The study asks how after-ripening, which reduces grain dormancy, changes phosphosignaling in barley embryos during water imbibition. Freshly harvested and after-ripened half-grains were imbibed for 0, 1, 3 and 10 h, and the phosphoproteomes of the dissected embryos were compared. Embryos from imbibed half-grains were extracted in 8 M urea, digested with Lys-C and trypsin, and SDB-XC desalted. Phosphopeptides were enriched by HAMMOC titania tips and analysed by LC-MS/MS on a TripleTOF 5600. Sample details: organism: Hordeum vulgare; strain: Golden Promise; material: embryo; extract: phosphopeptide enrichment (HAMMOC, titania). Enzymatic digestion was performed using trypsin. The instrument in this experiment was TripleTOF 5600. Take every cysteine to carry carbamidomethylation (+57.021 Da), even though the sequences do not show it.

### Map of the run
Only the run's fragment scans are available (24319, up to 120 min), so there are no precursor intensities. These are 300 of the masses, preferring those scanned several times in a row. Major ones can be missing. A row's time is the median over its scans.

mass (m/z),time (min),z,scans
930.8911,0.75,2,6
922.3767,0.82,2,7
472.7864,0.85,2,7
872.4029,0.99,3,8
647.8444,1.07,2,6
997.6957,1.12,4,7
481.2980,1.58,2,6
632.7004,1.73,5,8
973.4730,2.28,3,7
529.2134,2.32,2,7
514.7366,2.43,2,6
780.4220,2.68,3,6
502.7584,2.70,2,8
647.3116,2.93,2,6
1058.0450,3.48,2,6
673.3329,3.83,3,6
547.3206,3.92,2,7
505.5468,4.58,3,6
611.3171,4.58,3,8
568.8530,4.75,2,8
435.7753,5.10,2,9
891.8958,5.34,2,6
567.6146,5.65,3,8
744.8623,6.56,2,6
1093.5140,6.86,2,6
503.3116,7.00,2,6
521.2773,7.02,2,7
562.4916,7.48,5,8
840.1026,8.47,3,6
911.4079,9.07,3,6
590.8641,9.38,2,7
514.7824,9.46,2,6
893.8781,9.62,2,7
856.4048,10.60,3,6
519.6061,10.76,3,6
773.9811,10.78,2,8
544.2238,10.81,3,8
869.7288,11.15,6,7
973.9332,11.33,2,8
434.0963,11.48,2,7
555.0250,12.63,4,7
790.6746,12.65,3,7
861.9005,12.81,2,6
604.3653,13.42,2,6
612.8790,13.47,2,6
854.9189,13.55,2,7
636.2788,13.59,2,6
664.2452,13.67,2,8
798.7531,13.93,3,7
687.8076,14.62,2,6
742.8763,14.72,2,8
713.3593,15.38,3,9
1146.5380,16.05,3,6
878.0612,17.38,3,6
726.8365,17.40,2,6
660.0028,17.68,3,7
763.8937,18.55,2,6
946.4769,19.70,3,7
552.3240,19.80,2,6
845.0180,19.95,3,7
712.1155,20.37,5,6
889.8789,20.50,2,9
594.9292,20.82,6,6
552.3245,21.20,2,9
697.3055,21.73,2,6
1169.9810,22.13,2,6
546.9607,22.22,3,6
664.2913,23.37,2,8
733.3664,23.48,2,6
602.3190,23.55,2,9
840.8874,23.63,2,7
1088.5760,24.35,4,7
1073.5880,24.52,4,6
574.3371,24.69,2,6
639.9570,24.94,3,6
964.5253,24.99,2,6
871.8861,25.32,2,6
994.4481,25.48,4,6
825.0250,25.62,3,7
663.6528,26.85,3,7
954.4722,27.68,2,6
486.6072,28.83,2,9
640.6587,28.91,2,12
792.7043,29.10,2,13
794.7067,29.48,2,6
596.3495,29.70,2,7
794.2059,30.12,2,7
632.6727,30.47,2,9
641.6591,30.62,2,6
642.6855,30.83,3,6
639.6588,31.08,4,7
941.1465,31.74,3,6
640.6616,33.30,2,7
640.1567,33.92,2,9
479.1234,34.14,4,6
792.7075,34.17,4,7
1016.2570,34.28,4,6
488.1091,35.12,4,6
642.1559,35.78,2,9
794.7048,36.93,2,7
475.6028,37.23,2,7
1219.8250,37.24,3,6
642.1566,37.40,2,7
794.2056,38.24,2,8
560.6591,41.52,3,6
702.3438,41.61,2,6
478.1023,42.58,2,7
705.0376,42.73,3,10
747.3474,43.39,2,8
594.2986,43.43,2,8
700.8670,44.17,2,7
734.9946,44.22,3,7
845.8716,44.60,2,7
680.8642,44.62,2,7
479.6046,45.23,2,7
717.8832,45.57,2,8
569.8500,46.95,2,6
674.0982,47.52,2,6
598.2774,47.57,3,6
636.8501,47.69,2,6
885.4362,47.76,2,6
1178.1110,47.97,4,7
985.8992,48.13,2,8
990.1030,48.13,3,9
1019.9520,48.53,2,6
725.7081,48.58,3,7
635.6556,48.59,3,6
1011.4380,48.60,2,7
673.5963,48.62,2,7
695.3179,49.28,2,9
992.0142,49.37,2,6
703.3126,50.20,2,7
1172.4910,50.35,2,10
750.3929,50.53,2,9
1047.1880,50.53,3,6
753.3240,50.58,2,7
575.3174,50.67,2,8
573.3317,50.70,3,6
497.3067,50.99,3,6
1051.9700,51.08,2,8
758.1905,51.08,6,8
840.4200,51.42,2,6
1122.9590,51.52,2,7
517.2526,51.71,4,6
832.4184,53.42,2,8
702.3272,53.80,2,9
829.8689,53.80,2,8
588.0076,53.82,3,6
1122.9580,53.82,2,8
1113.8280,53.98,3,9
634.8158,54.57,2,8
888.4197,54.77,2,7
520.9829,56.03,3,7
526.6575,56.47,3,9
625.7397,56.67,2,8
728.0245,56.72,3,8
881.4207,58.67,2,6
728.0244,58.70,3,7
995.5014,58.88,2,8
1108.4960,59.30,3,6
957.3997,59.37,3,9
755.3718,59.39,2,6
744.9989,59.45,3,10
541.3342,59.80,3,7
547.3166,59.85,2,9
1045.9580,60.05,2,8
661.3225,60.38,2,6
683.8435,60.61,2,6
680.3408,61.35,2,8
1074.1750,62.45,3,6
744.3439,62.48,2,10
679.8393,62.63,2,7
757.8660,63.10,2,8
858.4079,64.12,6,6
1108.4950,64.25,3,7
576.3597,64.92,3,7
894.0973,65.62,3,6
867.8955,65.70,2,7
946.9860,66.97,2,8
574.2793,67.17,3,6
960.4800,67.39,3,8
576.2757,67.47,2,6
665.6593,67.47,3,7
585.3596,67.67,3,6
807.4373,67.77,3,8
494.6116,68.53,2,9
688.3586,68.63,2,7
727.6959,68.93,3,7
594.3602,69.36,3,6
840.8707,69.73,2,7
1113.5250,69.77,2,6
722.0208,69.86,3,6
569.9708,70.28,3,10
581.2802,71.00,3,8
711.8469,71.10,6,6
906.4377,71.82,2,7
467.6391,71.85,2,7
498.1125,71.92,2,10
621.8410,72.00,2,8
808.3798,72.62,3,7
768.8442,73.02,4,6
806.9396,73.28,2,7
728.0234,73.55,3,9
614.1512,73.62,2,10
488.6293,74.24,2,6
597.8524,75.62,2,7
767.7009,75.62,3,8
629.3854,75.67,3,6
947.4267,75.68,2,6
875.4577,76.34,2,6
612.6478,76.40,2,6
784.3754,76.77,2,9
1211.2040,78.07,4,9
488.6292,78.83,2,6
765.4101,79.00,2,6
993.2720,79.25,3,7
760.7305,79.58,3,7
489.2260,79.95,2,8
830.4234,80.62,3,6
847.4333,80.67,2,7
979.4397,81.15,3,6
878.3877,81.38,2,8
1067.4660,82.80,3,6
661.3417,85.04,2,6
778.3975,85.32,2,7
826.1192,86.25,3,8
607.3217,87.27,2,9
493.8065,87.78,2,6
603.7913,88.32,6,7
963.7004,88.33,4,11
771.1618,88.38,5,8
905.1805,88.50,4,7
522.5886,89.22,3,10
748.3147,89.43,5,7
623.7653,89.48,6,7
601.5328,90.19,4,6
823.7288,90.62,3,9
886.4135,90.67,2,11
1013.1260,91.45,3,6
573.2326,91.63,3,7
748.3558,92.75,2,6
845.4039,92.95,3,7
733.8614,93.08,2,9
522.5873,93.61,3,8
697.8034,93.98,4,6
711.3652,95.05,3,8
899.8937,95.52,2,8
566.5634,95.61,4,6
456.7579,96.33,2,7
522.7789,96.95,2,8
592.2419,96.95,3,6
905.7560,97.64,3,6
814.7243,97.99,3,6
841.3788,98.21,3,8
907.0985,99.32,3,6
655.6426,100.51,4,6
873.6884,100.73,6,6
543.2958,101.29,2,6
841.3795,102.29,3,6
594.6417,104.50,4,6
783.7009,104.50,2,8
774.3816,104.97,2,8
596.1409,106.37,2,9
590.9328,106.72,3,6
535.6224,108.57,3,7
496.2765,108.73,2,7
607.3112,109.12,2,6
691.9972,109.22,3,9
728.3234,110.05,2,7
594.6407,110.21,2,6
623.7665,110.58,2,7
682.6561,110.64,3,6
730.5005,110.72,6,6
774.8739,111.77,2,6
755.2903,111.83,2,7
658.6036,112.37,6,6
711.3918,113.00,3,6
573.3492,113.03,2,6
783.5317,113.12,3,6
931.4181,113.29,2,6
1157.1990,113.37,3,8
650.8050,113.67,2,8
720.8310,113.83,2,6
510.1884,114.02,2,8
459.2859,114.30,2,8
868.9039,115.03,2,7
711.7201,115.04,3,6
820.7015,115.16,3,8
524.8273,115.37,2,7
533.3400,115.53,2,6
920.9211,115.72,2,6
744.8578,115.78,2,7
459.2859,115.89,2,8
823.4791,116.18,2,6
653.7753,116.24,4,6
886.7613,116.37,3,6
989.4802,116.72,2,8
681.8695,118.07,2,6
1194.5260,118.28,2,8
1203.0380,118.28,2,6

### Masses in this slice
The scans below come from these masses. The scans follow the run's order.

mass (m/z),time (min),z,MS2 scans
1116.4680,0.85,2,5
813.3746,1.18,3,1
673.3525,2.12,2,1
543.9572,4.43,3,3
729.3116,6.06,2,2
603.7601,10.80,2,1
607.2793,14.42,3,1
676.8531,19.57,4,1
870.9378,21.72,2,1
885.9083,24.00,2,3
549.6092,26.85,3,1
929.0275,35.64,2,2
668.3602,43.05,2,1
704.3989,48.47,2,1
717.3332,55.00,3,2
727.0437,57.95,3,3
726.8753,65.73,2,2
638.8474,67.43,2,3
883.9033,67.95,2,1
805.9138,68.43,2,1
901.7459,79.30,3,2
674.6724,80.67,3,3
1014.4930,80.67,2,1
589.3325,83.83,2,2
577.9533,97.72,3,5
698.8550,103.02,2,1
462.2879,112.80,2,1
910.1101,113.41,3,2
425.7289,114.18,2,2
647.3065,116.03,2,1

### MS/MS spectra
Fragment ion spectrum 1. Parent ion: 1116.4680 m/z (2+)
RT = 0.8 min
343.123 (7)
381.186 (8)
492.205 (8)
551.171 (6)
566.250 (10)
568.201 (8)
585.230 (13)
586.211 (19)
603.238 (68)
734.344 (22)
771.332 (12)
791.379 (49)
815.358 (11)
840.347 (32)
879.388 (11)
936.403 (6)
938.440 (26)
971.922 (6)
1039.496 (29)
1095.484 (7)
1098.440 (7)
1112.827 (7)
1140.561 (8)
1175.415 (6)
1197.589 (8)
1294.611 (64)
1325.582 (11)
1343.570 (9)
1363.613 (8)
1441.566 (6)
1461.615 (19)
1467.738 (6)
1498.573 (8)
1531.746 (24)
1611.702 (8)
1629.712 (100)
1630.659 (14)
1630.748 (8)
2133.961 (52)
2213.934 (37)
Candidates:
#1 DSSANQPAS[Phospho]PGTTFGPAGQM[Oxidation]SK (firm)
Explained peaks:
ion	m/z
b4-H2O	343.123
y3	381.186
y4-NH3	492.205
y5	566.250
b6-H2O	585.230
b6-NH3	586.211
b6	603.238
y7	734.344
b8	771.332
y8	791.379
y16²⁺	815.358
b9-H3PO4	840.347
y17²⁺	879.388
y18²⁺	936.403
y9	938.440
y19²⁺	971.922
y10	1039.496
b12-H3PO4	1095.484
b12-H2O	1175.415
y13	1294.611
b14-H3PO4	1343.570
y14-H3PO4	1363.613
b14	1441.566
y14	1461.615
b15	1498.573
y16-H3PO4	1531.746
y16-H2O	1611.702
y16	1629.712

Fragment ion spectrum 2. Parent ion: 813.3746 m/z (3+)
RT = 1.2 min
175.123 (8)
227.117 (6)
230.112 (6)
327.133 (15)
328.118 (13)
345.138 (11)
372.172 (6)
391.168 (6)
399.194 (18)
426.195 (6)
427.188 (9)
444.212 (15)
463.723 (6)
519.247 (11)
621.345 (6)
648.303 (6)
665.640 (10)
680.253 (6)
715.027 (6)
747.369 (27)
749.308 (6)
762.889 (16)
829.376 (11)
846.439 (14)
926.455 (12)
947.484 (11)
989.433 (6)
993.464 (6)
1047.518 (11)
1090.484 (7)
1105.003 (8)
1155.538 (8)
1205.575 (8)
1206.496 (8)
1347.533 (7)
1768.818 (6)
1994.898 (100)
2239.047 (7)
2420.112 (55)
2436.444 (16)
Candidates:
#1 QTDVPEEDRYGNSTVVENTER (firm)
Explained peaks:
ion	m/z
b2	230.112
b3-H2O	327.133
b3-NH3	328.118
b3	345.138
b4-H2O	426.195
b4-NH3	427.188
b4	444.212
y4	519.247
y5	648.303
y6	747.369
y13²⁺	762.889
y7	846.439
y8	947.484
y17-NH3²⁺	989.433
y19²⁺	1105.003
y20²⁺	1155.538
y11	1205.575
y15	1768.818
y17	1994.898

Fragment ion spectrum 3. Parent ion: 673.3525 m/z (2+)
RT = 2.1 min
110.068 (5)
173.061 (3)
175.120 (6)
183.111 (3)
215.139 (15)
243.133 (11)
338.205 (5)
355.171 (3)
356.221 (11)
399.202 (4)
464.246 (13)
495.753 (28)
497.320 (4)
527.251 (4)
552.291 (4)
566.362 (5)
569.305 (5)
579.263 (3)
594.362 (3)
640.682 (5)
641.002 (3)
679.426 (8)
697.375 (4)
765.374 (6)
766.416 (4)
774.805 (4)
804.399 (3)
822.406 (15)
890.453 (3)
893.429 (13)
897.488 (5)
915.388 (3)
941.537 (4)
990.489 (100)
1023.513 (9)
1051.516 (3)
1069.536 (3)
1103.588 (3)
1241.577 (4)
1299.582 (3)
Candidates:
#1 EILPAGSVDSTTR (firm)
Explained peaks:
ion	m/z
y1	175.120
a2	215.139
b2	243.133
b3-H2O	338.205
b3	356.221
y4	464.246
y10²⁺	495.753
internal PAGSVD	527.251
y11²⁺	552.291
y5	579.263
y7	765.374
y8-H2O	804.399
y8	822.406
y9	893.429
y10	990.489
y11	1103.588

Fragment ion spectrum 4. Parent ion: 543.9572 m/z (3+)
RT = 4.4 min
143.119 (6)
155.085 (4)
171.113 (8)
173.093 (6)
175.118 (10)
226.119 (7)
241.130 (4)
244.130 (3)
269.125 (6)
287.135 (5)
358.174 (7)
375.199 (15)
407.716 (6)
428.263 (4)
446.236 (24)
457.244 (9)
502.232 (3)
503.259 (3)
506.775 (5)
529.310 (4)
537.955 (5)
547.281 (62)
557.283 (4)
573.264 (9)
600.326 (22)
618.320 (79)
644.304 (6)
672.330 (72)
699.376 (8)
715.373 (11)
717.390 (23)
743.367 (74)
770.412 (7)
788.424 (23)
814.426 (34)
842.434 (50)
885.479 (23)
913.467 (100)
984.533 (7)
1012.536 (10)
Candidates:
#1 VATREDAVAVATAAER (firm)
Explained peaks:
ion	m/z
a2	143.119
b2	171.113
internal AT	173.093
y1	175.118
internal ATA-H2O	226.119
internal ATA	244.130
y2-NH3	287.135
y3-NH3	358.174
y3	375.199
b4	428.263
y4	446.236
b9²⁺	457.244
b10²⁺	506.775
parent-H2O³⁺	537.955
y5	547.281
y6	618.320
b6	672.330
y7-H2O	699.376
a7	715.373
y7	717.390
b7	743.367
y8-H2O	770.412
y8	788.424
b8	842.434
a9	885.479
b9	913.467
b10	1012.536

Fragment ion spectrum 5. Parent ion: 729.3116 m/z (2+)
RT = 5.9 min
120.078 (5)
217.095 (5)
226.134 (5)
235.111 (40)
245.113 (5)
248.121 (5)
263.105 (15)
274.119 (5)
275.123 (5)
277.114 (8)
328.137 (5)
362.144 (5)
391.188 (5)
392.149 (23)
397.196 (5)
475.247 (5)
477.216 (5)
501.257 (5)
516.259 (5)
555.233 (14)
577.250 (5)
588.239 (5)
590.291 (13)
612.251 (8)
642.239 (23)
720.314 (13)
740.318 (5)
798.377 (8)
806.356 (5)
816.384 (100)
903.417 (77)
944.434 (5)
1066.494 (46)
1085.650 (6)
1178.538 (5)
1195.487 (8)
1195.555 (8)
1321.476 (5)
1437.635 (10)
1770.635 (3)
Candidates:
#1 DFEYSPEAQESR (firm)
Explained peaks:
ion	m/z
Imm-F	120.078
a2	235.111
b2	263.105
y3	391.188
b3	392.149
y5	590.291
b5	642.239
parent-H2O²⁺	720.314
y7-H2O	798.377
y7	816.384
y8	903.417
y9	1066.494

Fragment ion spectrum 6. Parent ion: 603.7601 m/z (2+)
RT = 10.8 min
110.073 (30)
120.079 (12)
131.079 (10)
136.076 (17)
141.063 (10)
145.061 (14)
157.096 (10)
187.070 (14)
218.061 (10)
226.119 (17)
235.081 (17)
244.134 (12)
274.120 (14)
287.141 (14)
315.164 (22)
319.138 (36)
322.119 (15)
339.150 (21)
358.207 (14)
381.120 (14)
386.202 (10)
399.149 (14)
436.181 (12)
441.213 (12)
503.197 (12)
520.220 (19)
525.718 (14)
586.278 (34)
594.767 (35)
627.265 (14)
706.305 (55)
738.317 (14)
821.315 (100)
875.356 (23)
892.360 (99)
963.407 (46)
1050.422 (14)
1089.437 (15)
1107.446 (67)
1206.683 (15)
Candidates:
#1 VGSAADWSNHY (firm)
Explained peaks:
ion	m/z
Imm-H	110.073
Imm-Y	136.076
internal GS	145.061
b2	157.096
internal AD	187.070
b3-H2O	226.119
internal WS	274.120
b4	315.164
y2	319.138
a5	358.207
b5	386.202
y4-NH3	503.197
y4	520.220
y9²⁺	525.718
parent-H2O²⁺	594.767
y5	706.305
y6	821.315
y7	892.360
y8	963.407
y9	1050.422
y10-H2O	1089.437
y10	1107.446

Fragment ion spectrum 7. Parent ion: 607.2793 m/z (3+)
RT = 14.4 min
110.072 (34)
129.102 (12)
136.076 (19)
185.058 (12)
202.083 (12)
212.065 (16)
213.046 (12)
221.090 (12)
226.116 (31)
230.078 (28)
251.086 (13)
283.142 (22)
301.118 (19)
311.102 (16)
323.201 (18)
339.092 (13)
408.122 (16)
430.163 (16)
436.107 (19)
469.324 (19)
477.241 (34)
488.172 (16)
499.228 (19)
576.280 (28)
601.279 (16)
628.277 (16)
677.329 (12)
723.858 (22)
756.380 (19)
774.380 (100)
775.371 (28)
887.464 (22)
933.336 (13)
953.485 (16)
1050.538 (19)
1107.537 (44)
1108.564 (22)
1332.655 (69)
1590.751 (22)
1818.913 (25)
Candidates:
#1 DNGSNPQGYLPTHYEK (firm)
Explained peaks:
ion	m/z
Imm-H	110.072
y1-H2O	129.102
Imm-Y	136.076
a2	202.083
b2-H2O	212.065
internal GY	221.090
b2	230.078
internal PQG	283.142
b5	488.172
internal PTHY	499.228
y4	576.280
parent-H2O³⁺	601.279
internal PTHYE	628.277
y5	677.329
y12²⁺	723.858
y6-H2O	756.380
y6	774.380
y7	887.464
y8	1050.538
y9	1107.537
y11	1332.655
y14	1590.751

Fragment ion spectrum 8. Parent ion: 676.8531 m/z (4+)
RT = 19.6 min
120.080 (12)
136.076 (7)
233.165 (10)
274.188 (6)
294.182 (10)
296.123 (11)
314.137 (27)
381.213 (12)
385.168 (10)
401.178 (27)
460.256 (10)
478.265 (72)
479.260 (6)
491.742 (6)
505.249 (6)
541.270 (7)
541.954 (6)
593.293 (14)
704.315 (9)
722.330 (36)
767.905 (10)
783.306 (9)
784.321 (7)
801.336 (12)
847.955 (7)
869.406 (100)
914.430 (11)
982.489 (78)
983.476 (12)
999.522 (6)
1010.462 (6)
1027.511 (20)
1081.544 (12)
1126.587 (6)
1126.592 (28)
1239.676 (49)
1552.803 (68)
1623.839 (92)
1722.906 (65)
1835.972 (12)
Candidates:
#1 ERRDEDLLVLPTDAVLFEDPSFK (firm)
Explained peaks:
ion	m/z
Imm-F	120.080
y2	294.182
internal PTD-H2O	296.123
internal PTD	314.137
y3	381.213
b6²⁺	401.178
y4-H2O	460.256
y4	478.265
y8²⁺	491.742
b8-H2O²⁺	505.249
b14³⁺	541.954
y5	593.293
y6-H2O	704.315
y6	722.330
b13-H2O²⁺	767.905
b6-NH3	784.321
b6	801.336
y7	869.406
b7	914.430
y8	982.489
a8	999.522
b8	1027.511
y9	1081.544
b9	1126.587
b10	1239.676
b13	1552.803
b14	1623.839
b15	1722.906
b16	1835.972

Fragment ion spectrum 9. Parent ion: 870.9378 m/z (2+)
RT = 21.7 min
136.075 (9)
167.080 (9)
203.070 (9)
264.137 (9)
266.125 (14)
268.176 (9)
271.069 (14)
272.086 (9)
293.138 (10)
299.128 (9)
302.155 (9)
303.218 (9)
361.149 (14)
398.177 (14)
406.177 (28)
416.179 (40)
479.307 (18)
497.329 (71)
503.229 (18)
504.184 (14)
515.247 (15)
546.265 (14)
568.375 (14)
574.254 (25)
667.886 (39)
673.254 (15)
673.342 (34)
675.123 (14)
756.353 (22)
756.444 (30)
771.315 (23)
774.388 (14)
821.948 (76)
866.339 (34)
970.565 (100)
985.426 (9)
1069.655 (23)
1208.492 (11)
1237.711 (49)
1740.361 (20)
Candidates:
#1 [Gln->pyro-Glu]-QQS[Phospho]PPAVTLSTAPPRK (firm)
Explained peaks:
ion	m/z
y2	303.218
b4-H3PO4	406.177
y4-H2O	479.307
b5-H3PO4	503.229
b6-H3PO4	574.254
y13²⁺	667.886
b7-H3PO4	673.342
y7	756.444
b7	771.315
b8-H3PO4	774.388
parent-H3PO4²⁺	821.948
y9	970.565
b9	985.426
y10	1069.655
y12	1237.711

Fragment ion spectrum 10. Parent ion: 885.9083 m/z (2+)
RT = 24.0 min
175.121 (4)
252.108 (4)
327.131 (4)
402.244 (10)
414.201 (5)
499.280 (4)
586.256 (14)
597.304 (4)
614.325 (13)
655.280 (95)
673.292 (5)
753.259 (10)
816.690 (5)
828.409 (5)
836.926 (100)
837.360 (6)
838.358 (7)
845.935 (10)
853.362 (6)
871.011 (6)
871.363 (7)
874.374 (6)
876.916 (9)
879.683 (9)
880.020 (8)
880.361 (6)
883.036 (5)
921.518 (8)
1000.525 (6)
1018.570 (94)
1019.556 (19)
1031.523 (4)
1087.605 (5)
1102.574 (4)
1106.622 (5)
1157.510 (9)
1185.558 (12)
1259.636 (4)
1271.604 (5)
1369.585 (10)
Candidates:
#1 AGERGDS[Phospho]PPPLPDNLR (good)
Explained peaks:
ion	m/z
y1	175.121
internal PDN	327.131
y3	402.244
b4	414.201
b6	586.256
y5-NH3	597.304
y5	614.325
b7-H3PO4	655.280
b7	753.259
parent-H3PO4²⁺	836.926
parent-H2O²⁺	876.916
y8	921.518
y9	1018.570
y10-H3PO4	1087.605
b11	1157.510
y10	1185.558
y12-H3PO4	1259.636
b13-H3PO4	1271.604
b13	1369.585

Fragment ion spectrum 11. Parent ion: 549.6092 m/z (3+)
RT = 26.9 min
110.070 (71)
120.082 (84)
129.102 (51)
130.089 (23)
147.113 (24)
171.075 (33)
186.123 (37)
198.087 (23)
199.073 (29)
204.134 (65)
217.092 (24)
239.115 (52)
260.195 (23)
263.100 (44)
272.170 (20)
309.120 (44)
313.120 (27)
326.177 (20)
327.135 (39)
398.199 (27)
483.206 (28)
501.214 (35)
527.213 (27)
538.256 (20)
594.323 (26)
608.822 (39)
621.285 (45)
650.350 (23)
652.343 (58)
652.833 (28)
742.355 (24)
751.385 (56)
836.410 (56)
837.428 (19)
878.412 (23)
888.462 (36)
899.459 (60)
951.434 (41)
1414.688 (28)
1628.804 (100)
Candidates:
#1 QSQSGGLTHTFDAIGK (good)
Explained peaks:
ion	m/z
Imm-H	110.070
Imm-F	120.082
y1-H2O	129.102
y1-NH3	130.089
y1	147.113
y2-H2O	186.123
b2-H2O	198.087
b2-NH3	199.073
y2	204.134
internal TH	239.115
b3-NH3	327.135
b6-H2O	527.213
y12²⁺	608.822
b12-H2O²⁺	621.285
y6	650.350
y13²⁺	652.343
b15-NH3²⁺	742.355
y7	751.385
b9-H2O	878.412
y8	888.462
y14-NH3	1414.688

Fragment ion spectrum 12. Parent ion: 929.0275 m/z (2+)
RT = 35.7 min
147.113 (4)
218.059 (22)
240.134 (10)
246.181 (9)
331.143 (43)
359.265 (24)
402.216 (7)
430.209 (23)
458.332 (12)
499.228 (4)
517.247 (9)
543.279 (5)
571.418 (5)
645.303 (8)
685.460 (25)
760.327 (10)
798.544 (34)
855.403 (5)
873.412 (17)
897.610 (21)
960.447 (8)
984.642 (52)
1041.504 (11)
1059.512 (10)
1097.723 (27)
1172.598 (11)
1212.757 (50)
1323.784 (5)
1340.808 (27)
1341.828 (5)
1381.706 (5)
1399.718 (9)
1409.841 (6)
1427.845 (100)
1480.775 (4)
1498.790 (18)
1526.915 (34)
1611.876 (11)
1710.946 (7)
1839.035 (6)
Candidates:
#1 GCIVSQDLSVINLVIVK (firm)
Explained peaks:
ion	m/z
y1	147.113
b2	218.059
y2	246.181
b3	331.143
y3	359.265
a4	402.216
b4	430.209
y4	458.332
b5-H2O	499.228
b5	517.247
y5	571.418
b6	645.303
y6	685.460
b7	760.327
y7	798.544
b8-H2O	855.403
b8	873.412
y8	897.610
b9	960.447
y9	984.642
b10-H2O	1041.504
b10	1059.512
y10	1097.723
b11	1172.598
y11	1212.757
y12-NH3	1323.784
y12	1340.808
b13-H2O	1381.706
b13	1399.718
y13-H2O	1409.841
y13	1427.845
b14-H2O	1480.775
b14	1498.790
y14	1526.915
b15	1611.876
b16	1710.946

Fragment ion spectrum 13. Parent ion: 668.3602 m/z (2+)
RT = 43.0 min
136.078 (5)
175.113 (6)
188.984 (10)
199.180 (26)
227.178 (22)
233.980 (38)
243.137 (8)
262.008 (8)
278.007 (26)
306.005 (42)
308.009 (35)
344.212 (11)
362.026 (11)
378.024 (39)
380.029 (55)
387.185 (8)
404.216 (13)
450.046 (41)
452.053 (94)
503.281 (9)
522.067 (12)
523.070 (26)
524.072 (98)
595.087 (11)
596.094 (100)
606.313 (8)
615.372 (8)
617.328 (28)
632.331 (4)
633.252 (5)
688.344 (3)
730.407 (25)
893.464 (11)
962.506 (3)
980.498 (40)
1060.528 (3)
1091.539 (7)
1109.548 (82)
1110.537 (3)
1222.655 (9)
Candidates:
#1 ILESYLNVQEK (firm)
Explained peaks:
ion	m/z
Imm-Y	136.078
a2	199.180
b2	227.178
y3-NH3	387.185
y3	404.216
y4	503.281
b5	606.313
y5	617.328
y6	730.407
y7	893.464
y8-H2O	962.506
y8	980.498
y9-H2O	1091.539
y9	1109.548
y10	1222.655

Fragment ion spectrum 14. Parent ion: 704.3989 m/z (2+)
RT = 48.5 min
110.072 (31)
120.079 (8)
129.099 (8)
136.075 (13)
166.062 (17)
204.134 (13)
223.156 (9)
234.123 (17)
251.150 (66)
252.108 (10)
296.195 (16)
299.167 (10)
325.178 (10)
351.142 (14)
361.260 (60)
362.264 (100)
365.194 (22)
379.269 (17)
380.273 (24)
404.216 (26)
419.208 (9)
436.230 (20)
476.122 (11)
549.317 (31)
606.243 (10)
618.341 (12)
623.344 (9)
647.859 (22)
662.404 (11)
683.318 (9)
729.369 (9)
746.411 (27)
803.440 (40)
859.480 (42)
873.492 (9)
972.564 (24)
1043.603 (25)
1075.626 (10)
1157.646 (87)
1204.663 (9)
Candidates:
#1 IHNAILQTIAEGK (firm)
Explained peaks:
ion	m/z
Imm-H	110.072
y2	204.134
a2	223.156
b2	251.150
internal HN	252.108
b3	365.194
y4	404.216
b4-NH3	419.208
b4	436.230
b5	549.317
y6	618.341
y12²⁺	647.859
b6	662.404
y7-NH3	729.369
y7	746.411
y8	859.480
b8-H2O	873.492
y9	972.564
y10	1043.603
b10	1075.626
y11	1157.646
b11	1204.663

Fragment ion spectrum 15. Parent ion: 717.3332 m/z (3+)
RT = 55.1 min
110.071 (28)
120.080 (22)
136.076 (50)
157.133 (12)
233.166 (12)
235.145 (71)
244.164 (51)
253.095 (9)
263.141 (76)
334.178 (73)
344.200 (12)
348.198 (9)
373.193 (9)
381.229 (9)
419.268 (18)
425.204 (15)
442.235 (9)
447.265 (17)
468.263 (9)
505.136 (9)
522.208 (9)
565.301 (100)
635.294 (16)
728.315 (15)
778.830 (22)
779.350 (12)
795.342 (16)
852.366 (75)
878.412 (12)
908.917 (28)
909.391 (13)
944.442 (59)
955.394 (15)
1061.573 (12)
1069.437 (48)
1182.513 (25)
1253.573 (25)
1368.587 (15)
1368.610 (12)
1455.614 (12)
Candidates:
#1 VYAIFTSN[Deamidated]AINCDDPSHPK (firm)
Explained peaks:
ion	m/z
Imm-H	110.071
Imm-F	120.080
Imm-Y	136.076
a2	235.145
y2	244.164
b2	263.141
b3	334.178
y3	381.229
a4	419.268
b4	447.265
y4	468.263
internal NCDD	505.136
y5	565.301
y13²⁺	728.315
y14²⁺	778.830
y15²⁺	852.366
y16²⁺	908.917
y17²⁺	944.442
y8	955.394
y9	1069.437
y10	1182.513
y11	1253.573
y12	1368.587
y13	1455.614

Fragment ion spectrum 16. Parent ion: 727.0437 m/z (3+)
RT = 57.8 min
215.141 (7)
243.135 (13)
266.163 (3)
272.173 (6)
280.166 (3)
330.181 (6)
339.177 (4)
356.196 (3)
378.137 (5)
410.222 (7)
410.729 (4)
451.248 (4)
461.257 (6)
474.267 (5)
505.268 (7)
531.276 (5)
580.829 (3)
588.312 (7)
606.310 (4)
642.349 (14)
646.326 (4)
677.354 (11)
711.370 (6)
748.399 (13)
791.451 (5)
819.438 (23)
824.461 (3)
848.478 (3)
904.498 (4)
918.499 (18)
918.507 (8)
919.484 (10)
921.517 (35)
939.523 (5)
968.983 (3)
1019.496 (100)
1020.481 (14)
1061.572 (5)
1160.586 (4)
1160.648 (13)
Candidates:
#1 LEPPAPAATAAAVPIS[Phospho]PATTPR (good)
Explained peaks:
ion	m/z
a2	215.141
b2	243.135
y2	272.173
y3-NH3	356.196
y9-H3PO4²⁺	461.257
y4	474.267
y6	642.349
y7-H3PO4	711.370
y8-H3PO4	824.461
b10	919.484
y9-H3PO4	921.517
y20²⁺	968.983
y9	1019.496
b12	1061.572
b13	1160.648

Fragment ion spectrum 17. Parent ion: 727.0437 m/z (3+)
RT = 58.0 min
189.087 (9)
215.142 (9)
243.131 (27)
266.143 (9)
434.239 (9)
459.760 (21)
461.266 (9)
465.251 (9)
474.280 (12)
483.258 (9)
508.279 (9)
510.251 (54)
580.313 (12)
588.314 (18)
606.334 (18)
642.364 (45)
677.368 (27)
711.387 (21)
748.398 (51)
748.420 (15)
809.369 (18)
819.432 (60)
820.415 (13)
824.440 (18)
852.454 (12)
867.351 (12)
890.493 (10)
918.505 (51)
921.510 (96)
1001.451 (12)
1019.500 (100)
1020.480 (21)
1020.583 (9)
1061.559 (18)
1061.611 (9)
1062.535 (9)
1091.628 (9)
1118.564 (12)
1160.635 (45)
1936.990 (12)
The same precursor as scan 16 and at about the same time. Shared peaks include scan 16's b2, b12, b13, y6 and y9.
Candidates:
#1 LEPPAPAATAAAVPIS[Phospho]PATTPR (good)
Explained peaks:
ion	m/z
a2	215.142
b2	243.131
internal PPAPA	434.239
y9-H3PO4²⁺	461.266
internal PAATAA	483.258
b5	508.279
y9²⁺	510.251
y6	642.364
y7-H3PO4	711.387
y7	809.369
y9-H3PO4	921.510
y9	1019.500
y10-H3PO4	1020.583
b12	1061.559
y11-H3PO4	1091.628
y10	1118.564
b13	1160.635
y20	1936.990

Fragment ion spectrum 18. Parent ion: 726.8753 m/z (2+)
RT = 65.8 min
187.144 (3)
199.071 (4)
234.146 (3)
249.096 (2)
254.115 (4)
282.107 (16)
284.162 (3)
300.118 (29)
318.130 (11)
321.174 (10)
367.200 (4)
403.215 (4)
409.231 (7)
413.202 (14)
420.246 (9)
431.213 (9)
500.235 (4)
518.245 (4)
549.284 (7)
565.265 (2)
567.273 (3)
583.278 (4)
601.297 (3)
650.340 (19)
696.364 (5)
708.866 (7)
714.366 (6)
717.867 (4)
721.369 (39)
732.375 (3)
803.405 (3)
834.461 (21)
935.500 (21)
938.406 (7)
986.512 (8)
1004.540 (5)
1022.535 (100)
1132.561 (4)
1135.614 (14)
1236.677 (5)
Candidates:
#1 DTTISTLATEVSSK (firm)
Explained peaks:
ion	m/z
b2-H2O	199.071
y2	234.146
b3-H2O	300.118
b3	318.130
y3	321.174
y4-NH3	403.215
b4-H2O	413.202
y4	420.246
b4	431.213
b5-H2O	500.235
b5	518.245
y5	549.284
y6	650.340
b7-H2O	714.366
parent-H2O²⁺	717.867
y7	721.369
b7	732.375
b8	803.405
y8	834.461
y9	935.500
y10-H2O	1004.540
y10	1022.535
b11	1132.561
y11	1135.614
y12	1236.677

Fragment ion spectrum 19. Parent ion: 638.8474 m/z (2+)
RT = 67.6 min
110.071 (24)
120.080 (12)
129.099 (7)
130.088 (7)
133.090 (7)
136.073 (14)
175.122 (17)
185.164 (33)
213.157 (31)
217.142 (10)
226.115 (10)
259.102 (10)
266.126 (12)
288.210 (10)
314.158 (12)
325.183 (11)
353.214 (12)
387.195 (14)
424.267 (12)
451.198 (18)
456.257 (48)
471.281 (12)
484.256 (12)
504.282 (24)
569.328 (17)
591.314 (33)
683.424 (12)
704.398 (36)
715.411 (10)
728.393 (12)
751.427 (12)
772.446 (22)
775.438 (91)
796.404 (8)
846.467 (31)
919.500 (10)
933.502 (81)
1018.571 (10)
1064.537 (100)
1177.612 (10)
Candidates:
#1 VLMSAALSSELR (firm)
Explained peaks:
ion	m/z
y1	175.122
a2	185.164
b2	213.157
b5-H2O	484.256
y4	504.282
y5	591.314
y6	704.398
y7	775.438
y8	846.467
y9	933.502
y10	1064.537
y11	1177.612

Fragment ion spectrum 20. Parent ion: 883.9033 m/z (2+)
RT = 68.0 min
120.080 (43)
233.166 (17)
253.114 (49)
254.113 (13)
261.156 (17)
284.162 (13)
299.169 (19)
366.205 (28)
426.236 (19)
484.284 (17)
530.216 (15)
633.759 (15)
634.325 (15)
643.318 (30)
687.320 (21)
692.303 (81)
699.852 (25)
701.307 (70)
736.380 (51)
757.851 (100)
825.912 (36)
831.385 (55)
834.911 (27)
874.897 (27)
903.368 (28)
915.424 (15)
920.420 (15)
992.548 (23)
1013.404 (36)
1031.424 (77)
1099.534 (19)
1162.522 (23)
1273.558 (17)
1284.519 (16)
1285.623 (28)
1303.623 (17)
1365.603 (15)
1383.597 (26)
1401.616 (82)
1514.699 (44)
Candidates:
#1 AGASS[Phospho]SSFKQPSSVIFS (speculative)
#2 AGASSS[Phospho]SFKQPSSVIFS (speculative)
#3 AGAS[Phospho]SSSFKQPSSVIFS (speculative)
#4 AGASSSS[Phospho]FKQPSSVIFS (speculative)
Explained peaks (top candidate):
ion	m/z
Imm-F	120.080
y3	366.205
b7-H3PO4	530.216
b14-H2O²⁺	692.303
b14²⁺	701.307
y7	736.380
b15²⁺	757.851
b16²⁺	831.385
parent-H3PO4²⁺	834.911
parent-H2O²⁺	874.897
b9	903.368
y9	992.548
b10-H2O	1013.404
b10	1031.424
b13-H2O	1284.519
b14-H3PO4	1303.623
b14-H2O	1383.597
b14	1401.616
b15	1514.699

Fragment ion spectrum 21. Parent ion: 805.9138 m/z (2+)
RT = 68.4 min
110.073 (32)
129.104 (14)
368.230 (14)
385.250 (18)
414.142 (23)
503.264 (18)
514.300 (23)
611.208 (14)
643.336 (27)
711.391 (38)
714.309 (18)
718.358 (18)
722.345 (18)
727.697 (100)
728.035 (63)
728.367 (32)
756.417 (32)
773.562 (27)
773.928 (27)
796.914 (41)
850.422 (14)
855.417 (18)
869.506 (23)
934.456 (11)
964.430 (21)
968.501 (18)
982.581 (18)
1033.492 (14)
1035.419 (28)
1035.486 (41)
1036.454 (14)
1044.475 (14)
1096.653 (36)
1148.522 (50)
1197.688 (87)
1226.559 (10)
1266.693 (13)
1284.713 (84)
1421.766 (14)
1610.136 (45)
Candidates:
#1 [Acetyl]-M[Oxidation]HSTNLLLEEPIR (firm)
Explained peaks:
ion	m/z
Imm-H	110.073
y3-NH3	368.230
y3	385.250
b3	414.142
y4	514.300
y5	643.336
y12²⁺	711.391
y6	756.417
parent-H2O²⁺	796.914
b7	855.417
y7	869.506
b8	968.501
y8	982.581
y9	1096.653
y10	1197.688
b10	1226.559
y11-H2O	1266.693
y11	1284.713
y12	1421.766

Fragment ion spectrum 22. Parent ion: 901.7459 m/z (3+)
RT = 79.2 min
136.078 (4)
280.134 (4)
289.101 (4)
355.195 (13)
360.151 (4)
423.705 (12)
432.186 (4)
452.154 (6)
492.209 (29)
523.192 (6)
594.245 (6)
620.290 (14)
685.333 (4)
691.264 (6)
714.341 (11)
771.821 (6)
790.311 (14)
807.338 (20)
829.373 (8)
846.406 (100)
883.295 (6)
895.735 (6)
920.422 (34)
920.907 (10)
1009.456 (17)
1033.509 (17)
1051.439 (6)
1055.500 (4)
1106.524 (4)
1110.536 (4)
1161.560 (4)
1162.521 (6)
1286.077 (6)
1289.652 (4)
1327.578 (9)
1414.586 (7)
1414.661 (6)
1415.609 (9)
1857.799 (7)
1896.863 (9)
Candidates:
#1 AGCYAANVIIQQSGCTYPEKPDFN (firm)
Explained peaks:
ion	m/z
Imm-Y	136.078
y2	280.134
b3	289.101
internal PEK	355.195
internal PDF	360.151
y7²⁺	423.705
b4	452.154
y4	492.209
b5	523.192
b6	594.245
b7-NH3	691.264
internal PEKPDF	714.341
y13²⁺	771.821
b8-NH3	790.311
b8	807.338
y7-NH3	829.373
y7	846.406
parent-H2O³⁺	895.735
b9	920.422
y8	1009.456
b10	1033.509
y18²⁺	1055.500
b20²⁺	1106.524
b11	1161.560
b23²⁺	1286.077
b12	1289.652
y11	1327.578
y12	1414.586
b17	1857.799
y16	1896.863

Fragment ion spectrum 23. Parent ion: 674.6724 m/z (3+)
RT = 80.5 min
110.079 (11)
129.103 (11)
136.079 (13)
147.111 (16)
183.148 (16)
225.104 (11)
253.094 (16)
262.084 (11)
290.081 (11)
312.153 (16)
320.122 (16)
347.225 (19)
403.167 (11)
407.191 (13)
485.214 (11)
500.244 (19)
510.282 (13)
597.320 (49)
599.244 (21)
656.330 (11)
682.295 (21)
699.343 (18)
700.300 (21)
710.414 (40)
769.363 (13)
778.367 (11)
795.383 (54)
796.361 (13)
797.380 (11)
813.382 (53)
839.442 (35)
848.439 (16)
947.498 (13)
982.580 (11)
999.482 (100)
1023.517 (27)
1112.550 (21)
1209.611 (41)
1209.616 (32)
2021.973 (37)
Candidates:
#1 NPYSHTIPICEISYSLK (firm)
Explained peaks:
ion	m/z
y1	147.111
y3	347.225
b7²⁺	407.191
internal PYSH	485.214
y8²⁺	500.244
y4	510.282
y5	597.320
b5	599.244
b6-H2O	682.295
internal PYSHTI	699.343
b6	700.300
b7-H2O	795.383
b7-NH3	796.361
b7	813.382
y7	839.442
y8	999.482
b9	1023.517
y9	1112.550
y10	1209.616
parent	2021.973

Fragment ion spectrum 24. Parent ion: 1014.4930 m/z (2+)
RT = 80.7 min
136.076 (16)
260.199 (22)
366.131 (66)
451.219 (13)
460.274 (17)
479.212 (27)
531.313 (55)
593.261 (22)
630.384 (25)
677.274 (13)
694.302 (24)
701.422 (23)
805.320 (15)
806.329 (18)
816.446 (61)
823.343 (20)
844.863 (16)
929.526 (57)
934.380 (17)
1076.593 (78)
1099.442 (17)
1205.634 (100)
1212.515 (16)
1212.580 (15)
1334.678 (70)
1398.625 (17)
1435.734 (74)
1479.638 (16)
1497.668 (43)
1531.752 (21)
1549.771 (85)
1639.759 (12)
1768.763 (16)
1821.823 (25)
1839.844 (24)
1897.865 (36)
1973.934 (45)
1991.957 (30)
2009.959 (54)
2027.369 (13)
Candidates:
#1 SDYLNTEEFIDAVAAELK (firm)
Explained peaks:
ion	m/z
Imm-Y	136.076
y2	260.199
b3	366.131
a4	451.219
y4	460.274
b4	479.212
y5	531.313
b5	593.261
y6	630.384
b6-NH3	677.274
b6	694.302
y7	701.422
b7-NH3	806.329
y8	816.446
b7	823.343
y9	929.526
b8-H2O	934.380
y10	1076.593
b9	1099.442
y11	1205.634
y12	1334.678
b12	1398.625
y13	1435.734
b13-H2O	1479.638
b13	1497.668
y14-H2O	1531.752
y14	1549.771
b15	1639.759
b16	1768.763

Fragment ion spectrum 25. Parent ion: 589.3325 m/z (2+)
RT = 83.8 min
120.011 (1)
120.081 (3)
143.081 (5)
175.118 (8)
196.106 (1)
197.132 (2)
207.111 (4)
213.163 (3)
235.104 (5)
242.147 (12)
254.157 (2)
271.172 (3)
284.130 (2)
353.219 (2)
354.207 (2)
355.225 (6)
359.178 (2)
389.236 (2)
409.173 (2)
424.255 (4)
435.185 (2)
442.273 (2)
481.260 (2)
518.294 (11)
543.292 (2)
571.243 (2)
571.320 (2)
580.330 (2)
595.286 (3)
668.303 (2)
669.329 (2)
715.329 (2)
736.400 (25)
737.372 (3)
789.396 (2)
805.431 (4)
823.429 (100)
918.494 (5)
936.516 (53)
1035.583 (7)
Candidates:
#1 AAVLSFAETLR (firm)
Explained peaks:
ion	m/z
Imm-F	120.081
b2	143.081
y1	175.118
b3	242.147
y2-NH3	271.172
b5-H2O	424.255
internal SFAE	435.185
b5	442.273
y4	518.294
b6-H2O	571.320
parent-H2O²⁺	580.330
y6	736.400
y7-H2O	805.431
y7	823.429
y8-H2O	918.494
y8	936.516
y9	1035.583

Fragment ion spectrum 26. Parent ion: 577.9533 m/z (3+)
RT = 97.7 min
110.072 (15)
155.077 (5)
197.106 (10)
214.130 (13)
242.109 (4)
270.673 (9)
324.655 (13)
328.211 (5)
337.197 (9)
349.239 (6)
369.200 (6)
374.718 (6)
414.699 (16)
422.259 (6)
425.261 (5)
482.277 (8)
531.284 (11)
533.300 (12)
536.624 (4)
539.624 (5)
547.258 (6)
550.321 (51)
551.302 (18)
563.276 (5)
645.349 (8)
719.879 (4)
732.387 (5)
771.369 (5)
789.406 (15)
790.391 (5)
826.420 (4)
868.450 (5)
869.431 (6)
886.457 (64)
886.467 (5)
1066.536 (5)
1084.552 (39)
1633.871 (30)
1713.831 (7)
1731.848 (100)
Candidates:
#1 GRPRT[Phospho]PTPGSYLGHR (good)
Explained peaks:
ion	m/z
Imm-H	110.072
b2-NH3	197.106
b2	214.130
b5²⁺	324.655
y3	369.200
b7-H3PO4²⁺	374.718
b7-H2O²⁺	414.699
y4	482.277
b5-H3PO4	550.321
y5	645.349
y6	732.387
y7	789.406
y8-H2O	868.450
y8-NH3	869.431
y8	886.457
y10-H2O	1066.536
y10	1084.552
parent	1731.848

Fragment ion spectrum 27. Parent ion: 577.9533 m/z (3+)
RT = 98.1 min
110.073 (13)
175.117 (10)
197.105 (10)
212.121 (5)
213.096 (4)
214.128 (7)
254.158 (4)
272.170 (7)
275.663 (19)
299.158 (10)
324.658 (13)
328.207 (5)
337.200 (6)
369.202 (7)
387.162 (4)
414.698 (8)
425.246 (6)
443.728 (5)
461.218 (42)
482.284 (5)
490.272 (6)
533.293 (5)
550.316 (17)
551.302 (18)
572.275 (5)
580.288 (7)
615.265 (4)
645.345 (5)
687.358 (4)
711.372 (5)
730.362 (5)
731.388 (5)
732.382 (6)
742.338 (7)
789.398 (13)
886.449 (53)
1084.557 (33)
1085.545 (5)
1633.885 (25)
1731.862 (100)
The same precursor as scan 26 and at about the same time. Shared peaks include that scan's b5²⁺, y3, y4, y5, y6, y7, y8 and y10.
Candidates:
#1 GRPRT[Phospho]PTPGSYLGHR (firm)
Explained peaks:
ion	m/z
Imm-H	110.073
y1	175.117
b2-NH3	197.105
b2	214.128
internal RP	254.158
b5-H3PO4²⁺	275.663
b5²⁺	324.658
y3	369.202
b7-H2O²⁺	414.698
y8²⁺	443.728
y4	482.284
b5-H3PO4	550.316
parent-NH3³⁺	572.275
y5	645.345
y6	732.382
y7	789.398
y8	886.449
y10	1084.557

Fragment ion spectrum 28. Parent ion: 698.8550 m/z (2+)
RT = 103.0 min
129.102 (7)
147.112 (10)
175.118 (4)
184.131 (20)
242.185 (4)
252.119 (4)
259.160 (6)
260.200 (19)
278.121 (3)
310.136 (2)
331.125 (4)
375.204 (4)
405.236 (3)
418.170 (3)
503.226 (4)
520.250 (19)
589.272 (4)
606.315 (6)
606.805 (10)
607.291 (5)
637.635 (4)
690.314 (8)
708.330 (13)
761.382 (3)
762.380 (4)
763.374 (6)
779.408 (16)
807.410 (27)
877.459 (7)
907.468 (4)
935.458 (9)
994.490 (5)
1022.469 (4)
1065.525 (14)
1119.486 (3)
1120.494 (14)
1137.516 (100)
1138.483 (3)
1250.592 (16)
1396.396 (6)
Candidates:
#1 RFTDSTVQSDIK (firm)
Explained peaks:
ion	m/z
y1-H2O	129.102
y1	147.112
y2-H2O	242.185
y2	260.200
internal QSD	331.125
b4-NH3	503.226
b4	520.250
b5-H2O	589.272
b5	607.291
b6-H2O	690.314
b6	708.330
a7	779.408
b7	807.410
y8	877.459
a8	907.468
b8	935.458
b10-H2O	1119.486
b10-NH3	1120.494
b10	1137.516
b11	1250.592

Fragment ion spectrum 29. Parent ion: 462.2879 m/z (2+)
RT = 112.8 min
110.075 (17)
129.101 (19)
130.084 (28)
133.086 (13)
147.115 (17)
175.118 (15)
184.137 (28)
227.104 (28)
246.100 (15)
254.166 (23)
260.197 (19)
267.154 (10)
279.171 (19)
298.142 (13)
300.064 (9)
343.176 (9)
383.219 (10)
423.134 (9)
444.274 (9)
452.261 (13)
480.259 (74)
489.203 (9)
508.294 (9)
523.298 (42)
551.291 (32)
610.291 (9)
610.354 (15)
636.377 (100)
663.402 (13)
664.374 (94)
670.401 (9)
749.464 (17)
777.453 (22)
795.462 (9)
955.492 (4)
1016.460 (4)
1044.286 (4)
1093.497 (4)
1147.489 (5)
Candidates:
#1 PRPEAIIK (firm)
Explained peaks:
ion	m/z
y1-H2O	129.101
y1-NH3	130.084
y1	147.115
b2	254.166
y2	260.197
a4	452.261
b4	480.259
a5	523.298
b5	551.291
b6	664.374
y6	670.401
a7	749.464
b7	777.453

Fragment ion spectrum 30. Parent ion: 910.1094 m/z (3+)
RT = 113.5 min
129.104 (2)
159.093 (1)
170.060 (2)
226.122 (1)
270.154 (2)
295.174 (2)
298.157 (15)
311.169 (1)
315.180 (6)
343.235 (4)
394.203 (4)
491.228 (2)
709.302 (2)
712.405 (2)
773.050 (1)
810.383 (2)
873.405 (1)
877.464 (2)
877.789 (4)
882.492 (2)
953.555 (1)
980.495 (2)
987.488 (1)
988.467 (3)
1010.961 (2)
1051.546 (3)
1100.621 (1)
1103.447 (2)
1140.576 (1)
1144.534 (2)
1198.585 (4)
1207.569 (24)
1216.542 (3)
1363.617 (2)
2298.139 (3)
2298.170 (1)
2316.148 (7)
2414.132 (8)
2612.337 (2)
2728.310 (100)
Candidates:
#1 WKPGPAASSTGFDDLFAGIGRSS[Phospho]PVK (fair)
#2 WKPGPAASSTGFDDLFAGIGRS[Phospho]SPVK (speculative)
Explained peaks (top candidate):
ion	m/z
Imm-W	159.093
b2-NH3	298.157
b2	315.180
y3	343.235
y7-H3PO4	712.405
y7	810.383
y16²⁺	873.405
parent-H3PO4³⁺	877.464
y10-H3PO4	953.555
y9	980.495
b20²⁺	988.467
y19²⁺	1010.961
y10	1051.546
y11-H3PO4	1100.621
y11	1198.585
y24²⁺	1207.569
y24-H3PO4	2316.148
y24	2414.132
parent	2728.310

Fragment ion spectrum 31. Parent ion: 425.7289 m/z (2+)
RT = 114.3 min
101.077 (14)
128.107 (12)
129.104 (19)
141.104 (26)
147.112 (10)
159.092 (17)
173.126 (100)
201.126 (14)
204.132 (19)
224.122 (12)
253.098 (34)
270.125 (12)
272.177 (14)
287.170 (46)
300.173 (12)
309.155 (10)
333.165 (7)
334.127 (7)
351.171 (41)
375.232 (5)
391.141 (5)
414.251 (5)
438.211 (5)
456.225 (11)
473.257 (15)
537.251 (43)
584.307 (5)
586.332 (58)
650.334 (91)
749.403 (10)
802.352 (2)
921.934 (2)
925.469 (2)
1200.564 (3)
Candidates:
#1 TVIWM[Oxidation]GK (firm)
Explained peaks:
ion	m/z
y1-H2O	129.104
y1	147.112
Imm-W	159.092
a2	173.126
b2	201.126
y2	204.132
internal IW-CO	272.177
y3-CH4SO	287.170
internal IW	300.173
y3	351.171
y4	537.251
y5-CH4SO	586.332
y5	650.334
y6	749.403

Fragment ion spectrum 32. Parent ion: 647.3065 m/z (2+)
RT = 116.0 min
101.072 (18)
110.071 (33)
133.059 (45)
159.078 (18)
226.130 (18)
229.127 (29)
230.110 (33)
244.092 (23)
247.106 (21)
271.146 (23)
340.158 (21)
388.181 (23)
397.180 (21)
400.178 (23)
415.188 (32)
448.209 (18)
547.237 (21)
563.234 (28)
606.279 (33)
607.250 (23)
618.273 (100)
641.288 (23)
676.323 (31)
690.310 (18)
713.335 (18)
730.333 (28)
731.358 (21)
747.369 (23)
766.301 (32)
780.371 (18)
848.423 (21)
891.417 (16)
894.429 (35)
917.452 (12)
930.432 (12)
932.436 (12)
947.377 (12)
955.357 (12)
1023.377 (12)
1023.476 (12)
Candidates:
#1 GNVEYIAGGATQN (firm)
Explained peaks:
ion	m/z
y1	133.059
internal TQ	230.110
y2-NH3	244.092
b4	400.178
y4-H2O	415.188
y6	547.237
b5	563.234
y7	618.273
b6	676.323
y8-H2O	713.335
b7-NH3	730.333
y8	731.358
b7	747.369
y9	894.429
b10	932.436
y10	1023.476

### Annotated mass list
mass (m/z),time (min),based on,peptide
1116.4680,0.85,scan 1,DSSANQPAS[Phospho]PGTTFGPAGQM[Oxidation]SK
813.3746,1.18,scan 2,QTDVPEEDRYGNSTVVENTER
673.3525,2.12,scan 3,EILPAGSVDSTTR
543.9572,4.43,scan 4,VATREDAVAVATAAER
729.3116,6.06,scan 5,DFEYSPEAQESR
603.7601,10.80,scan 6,VGSAADWSNHY
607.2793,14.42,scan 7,DNGSNPQGYLPTHYEK
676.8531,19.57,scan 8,ERRDEDLLVLPTDAVLFEDPSFK
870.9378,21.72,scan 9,[Gln->pyro-Glu]-QQS[Phospho]PPAVTLSTAPPRK
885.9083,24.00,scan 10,AGERGDS[Phospho]PPPLPDNLR
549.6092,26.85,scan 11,QSQSGGLTHTFDAIGK
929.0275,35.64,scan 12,GCIVSQDLSVINLVIVK
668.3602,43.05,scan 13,ILESYLNVQEK
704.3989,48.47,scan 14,IHNAILQTIAEGK
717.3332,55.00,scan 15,VYAIFTSN[Deamidated]AINCDDPSHPK
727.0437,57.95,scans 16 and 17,LEPPAPAATAAAVPIS[Phospho]PATTPR
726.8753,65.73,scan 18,DTTISTLATEVSSK
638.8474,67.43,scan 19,VLMSAALSSELR
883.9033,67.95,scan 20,AGASS[Phospho]SSFKQPSSVIFS (site uncertain)
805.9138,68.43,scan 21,[Acetyl]-M[Oxidation]HSTNLLLEEPIR
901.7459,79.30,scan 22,AGCYAANVIIQQSGCTYPEKPDFN
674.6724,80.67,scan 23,NPYSHTIPICEISYSLK
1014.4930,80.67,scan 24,SDYLNTEEFIDAVAAELK
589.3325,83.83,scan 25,AAVLSFAETLR
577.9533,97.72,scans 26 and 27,GRPRT[Phospho]PTPGSYLGHR
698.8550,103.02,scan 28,RFTDSTVQSDIK
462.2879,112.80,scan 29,PRPEAIIK
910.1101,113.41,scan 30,WKPGPAASSTGFDDLFAGIGRSS[Phospho]PVK (site uncertain)
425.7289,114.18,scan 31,TVIWM[Oxidation]GK
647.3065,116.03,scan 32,GNVEYIAGGATQN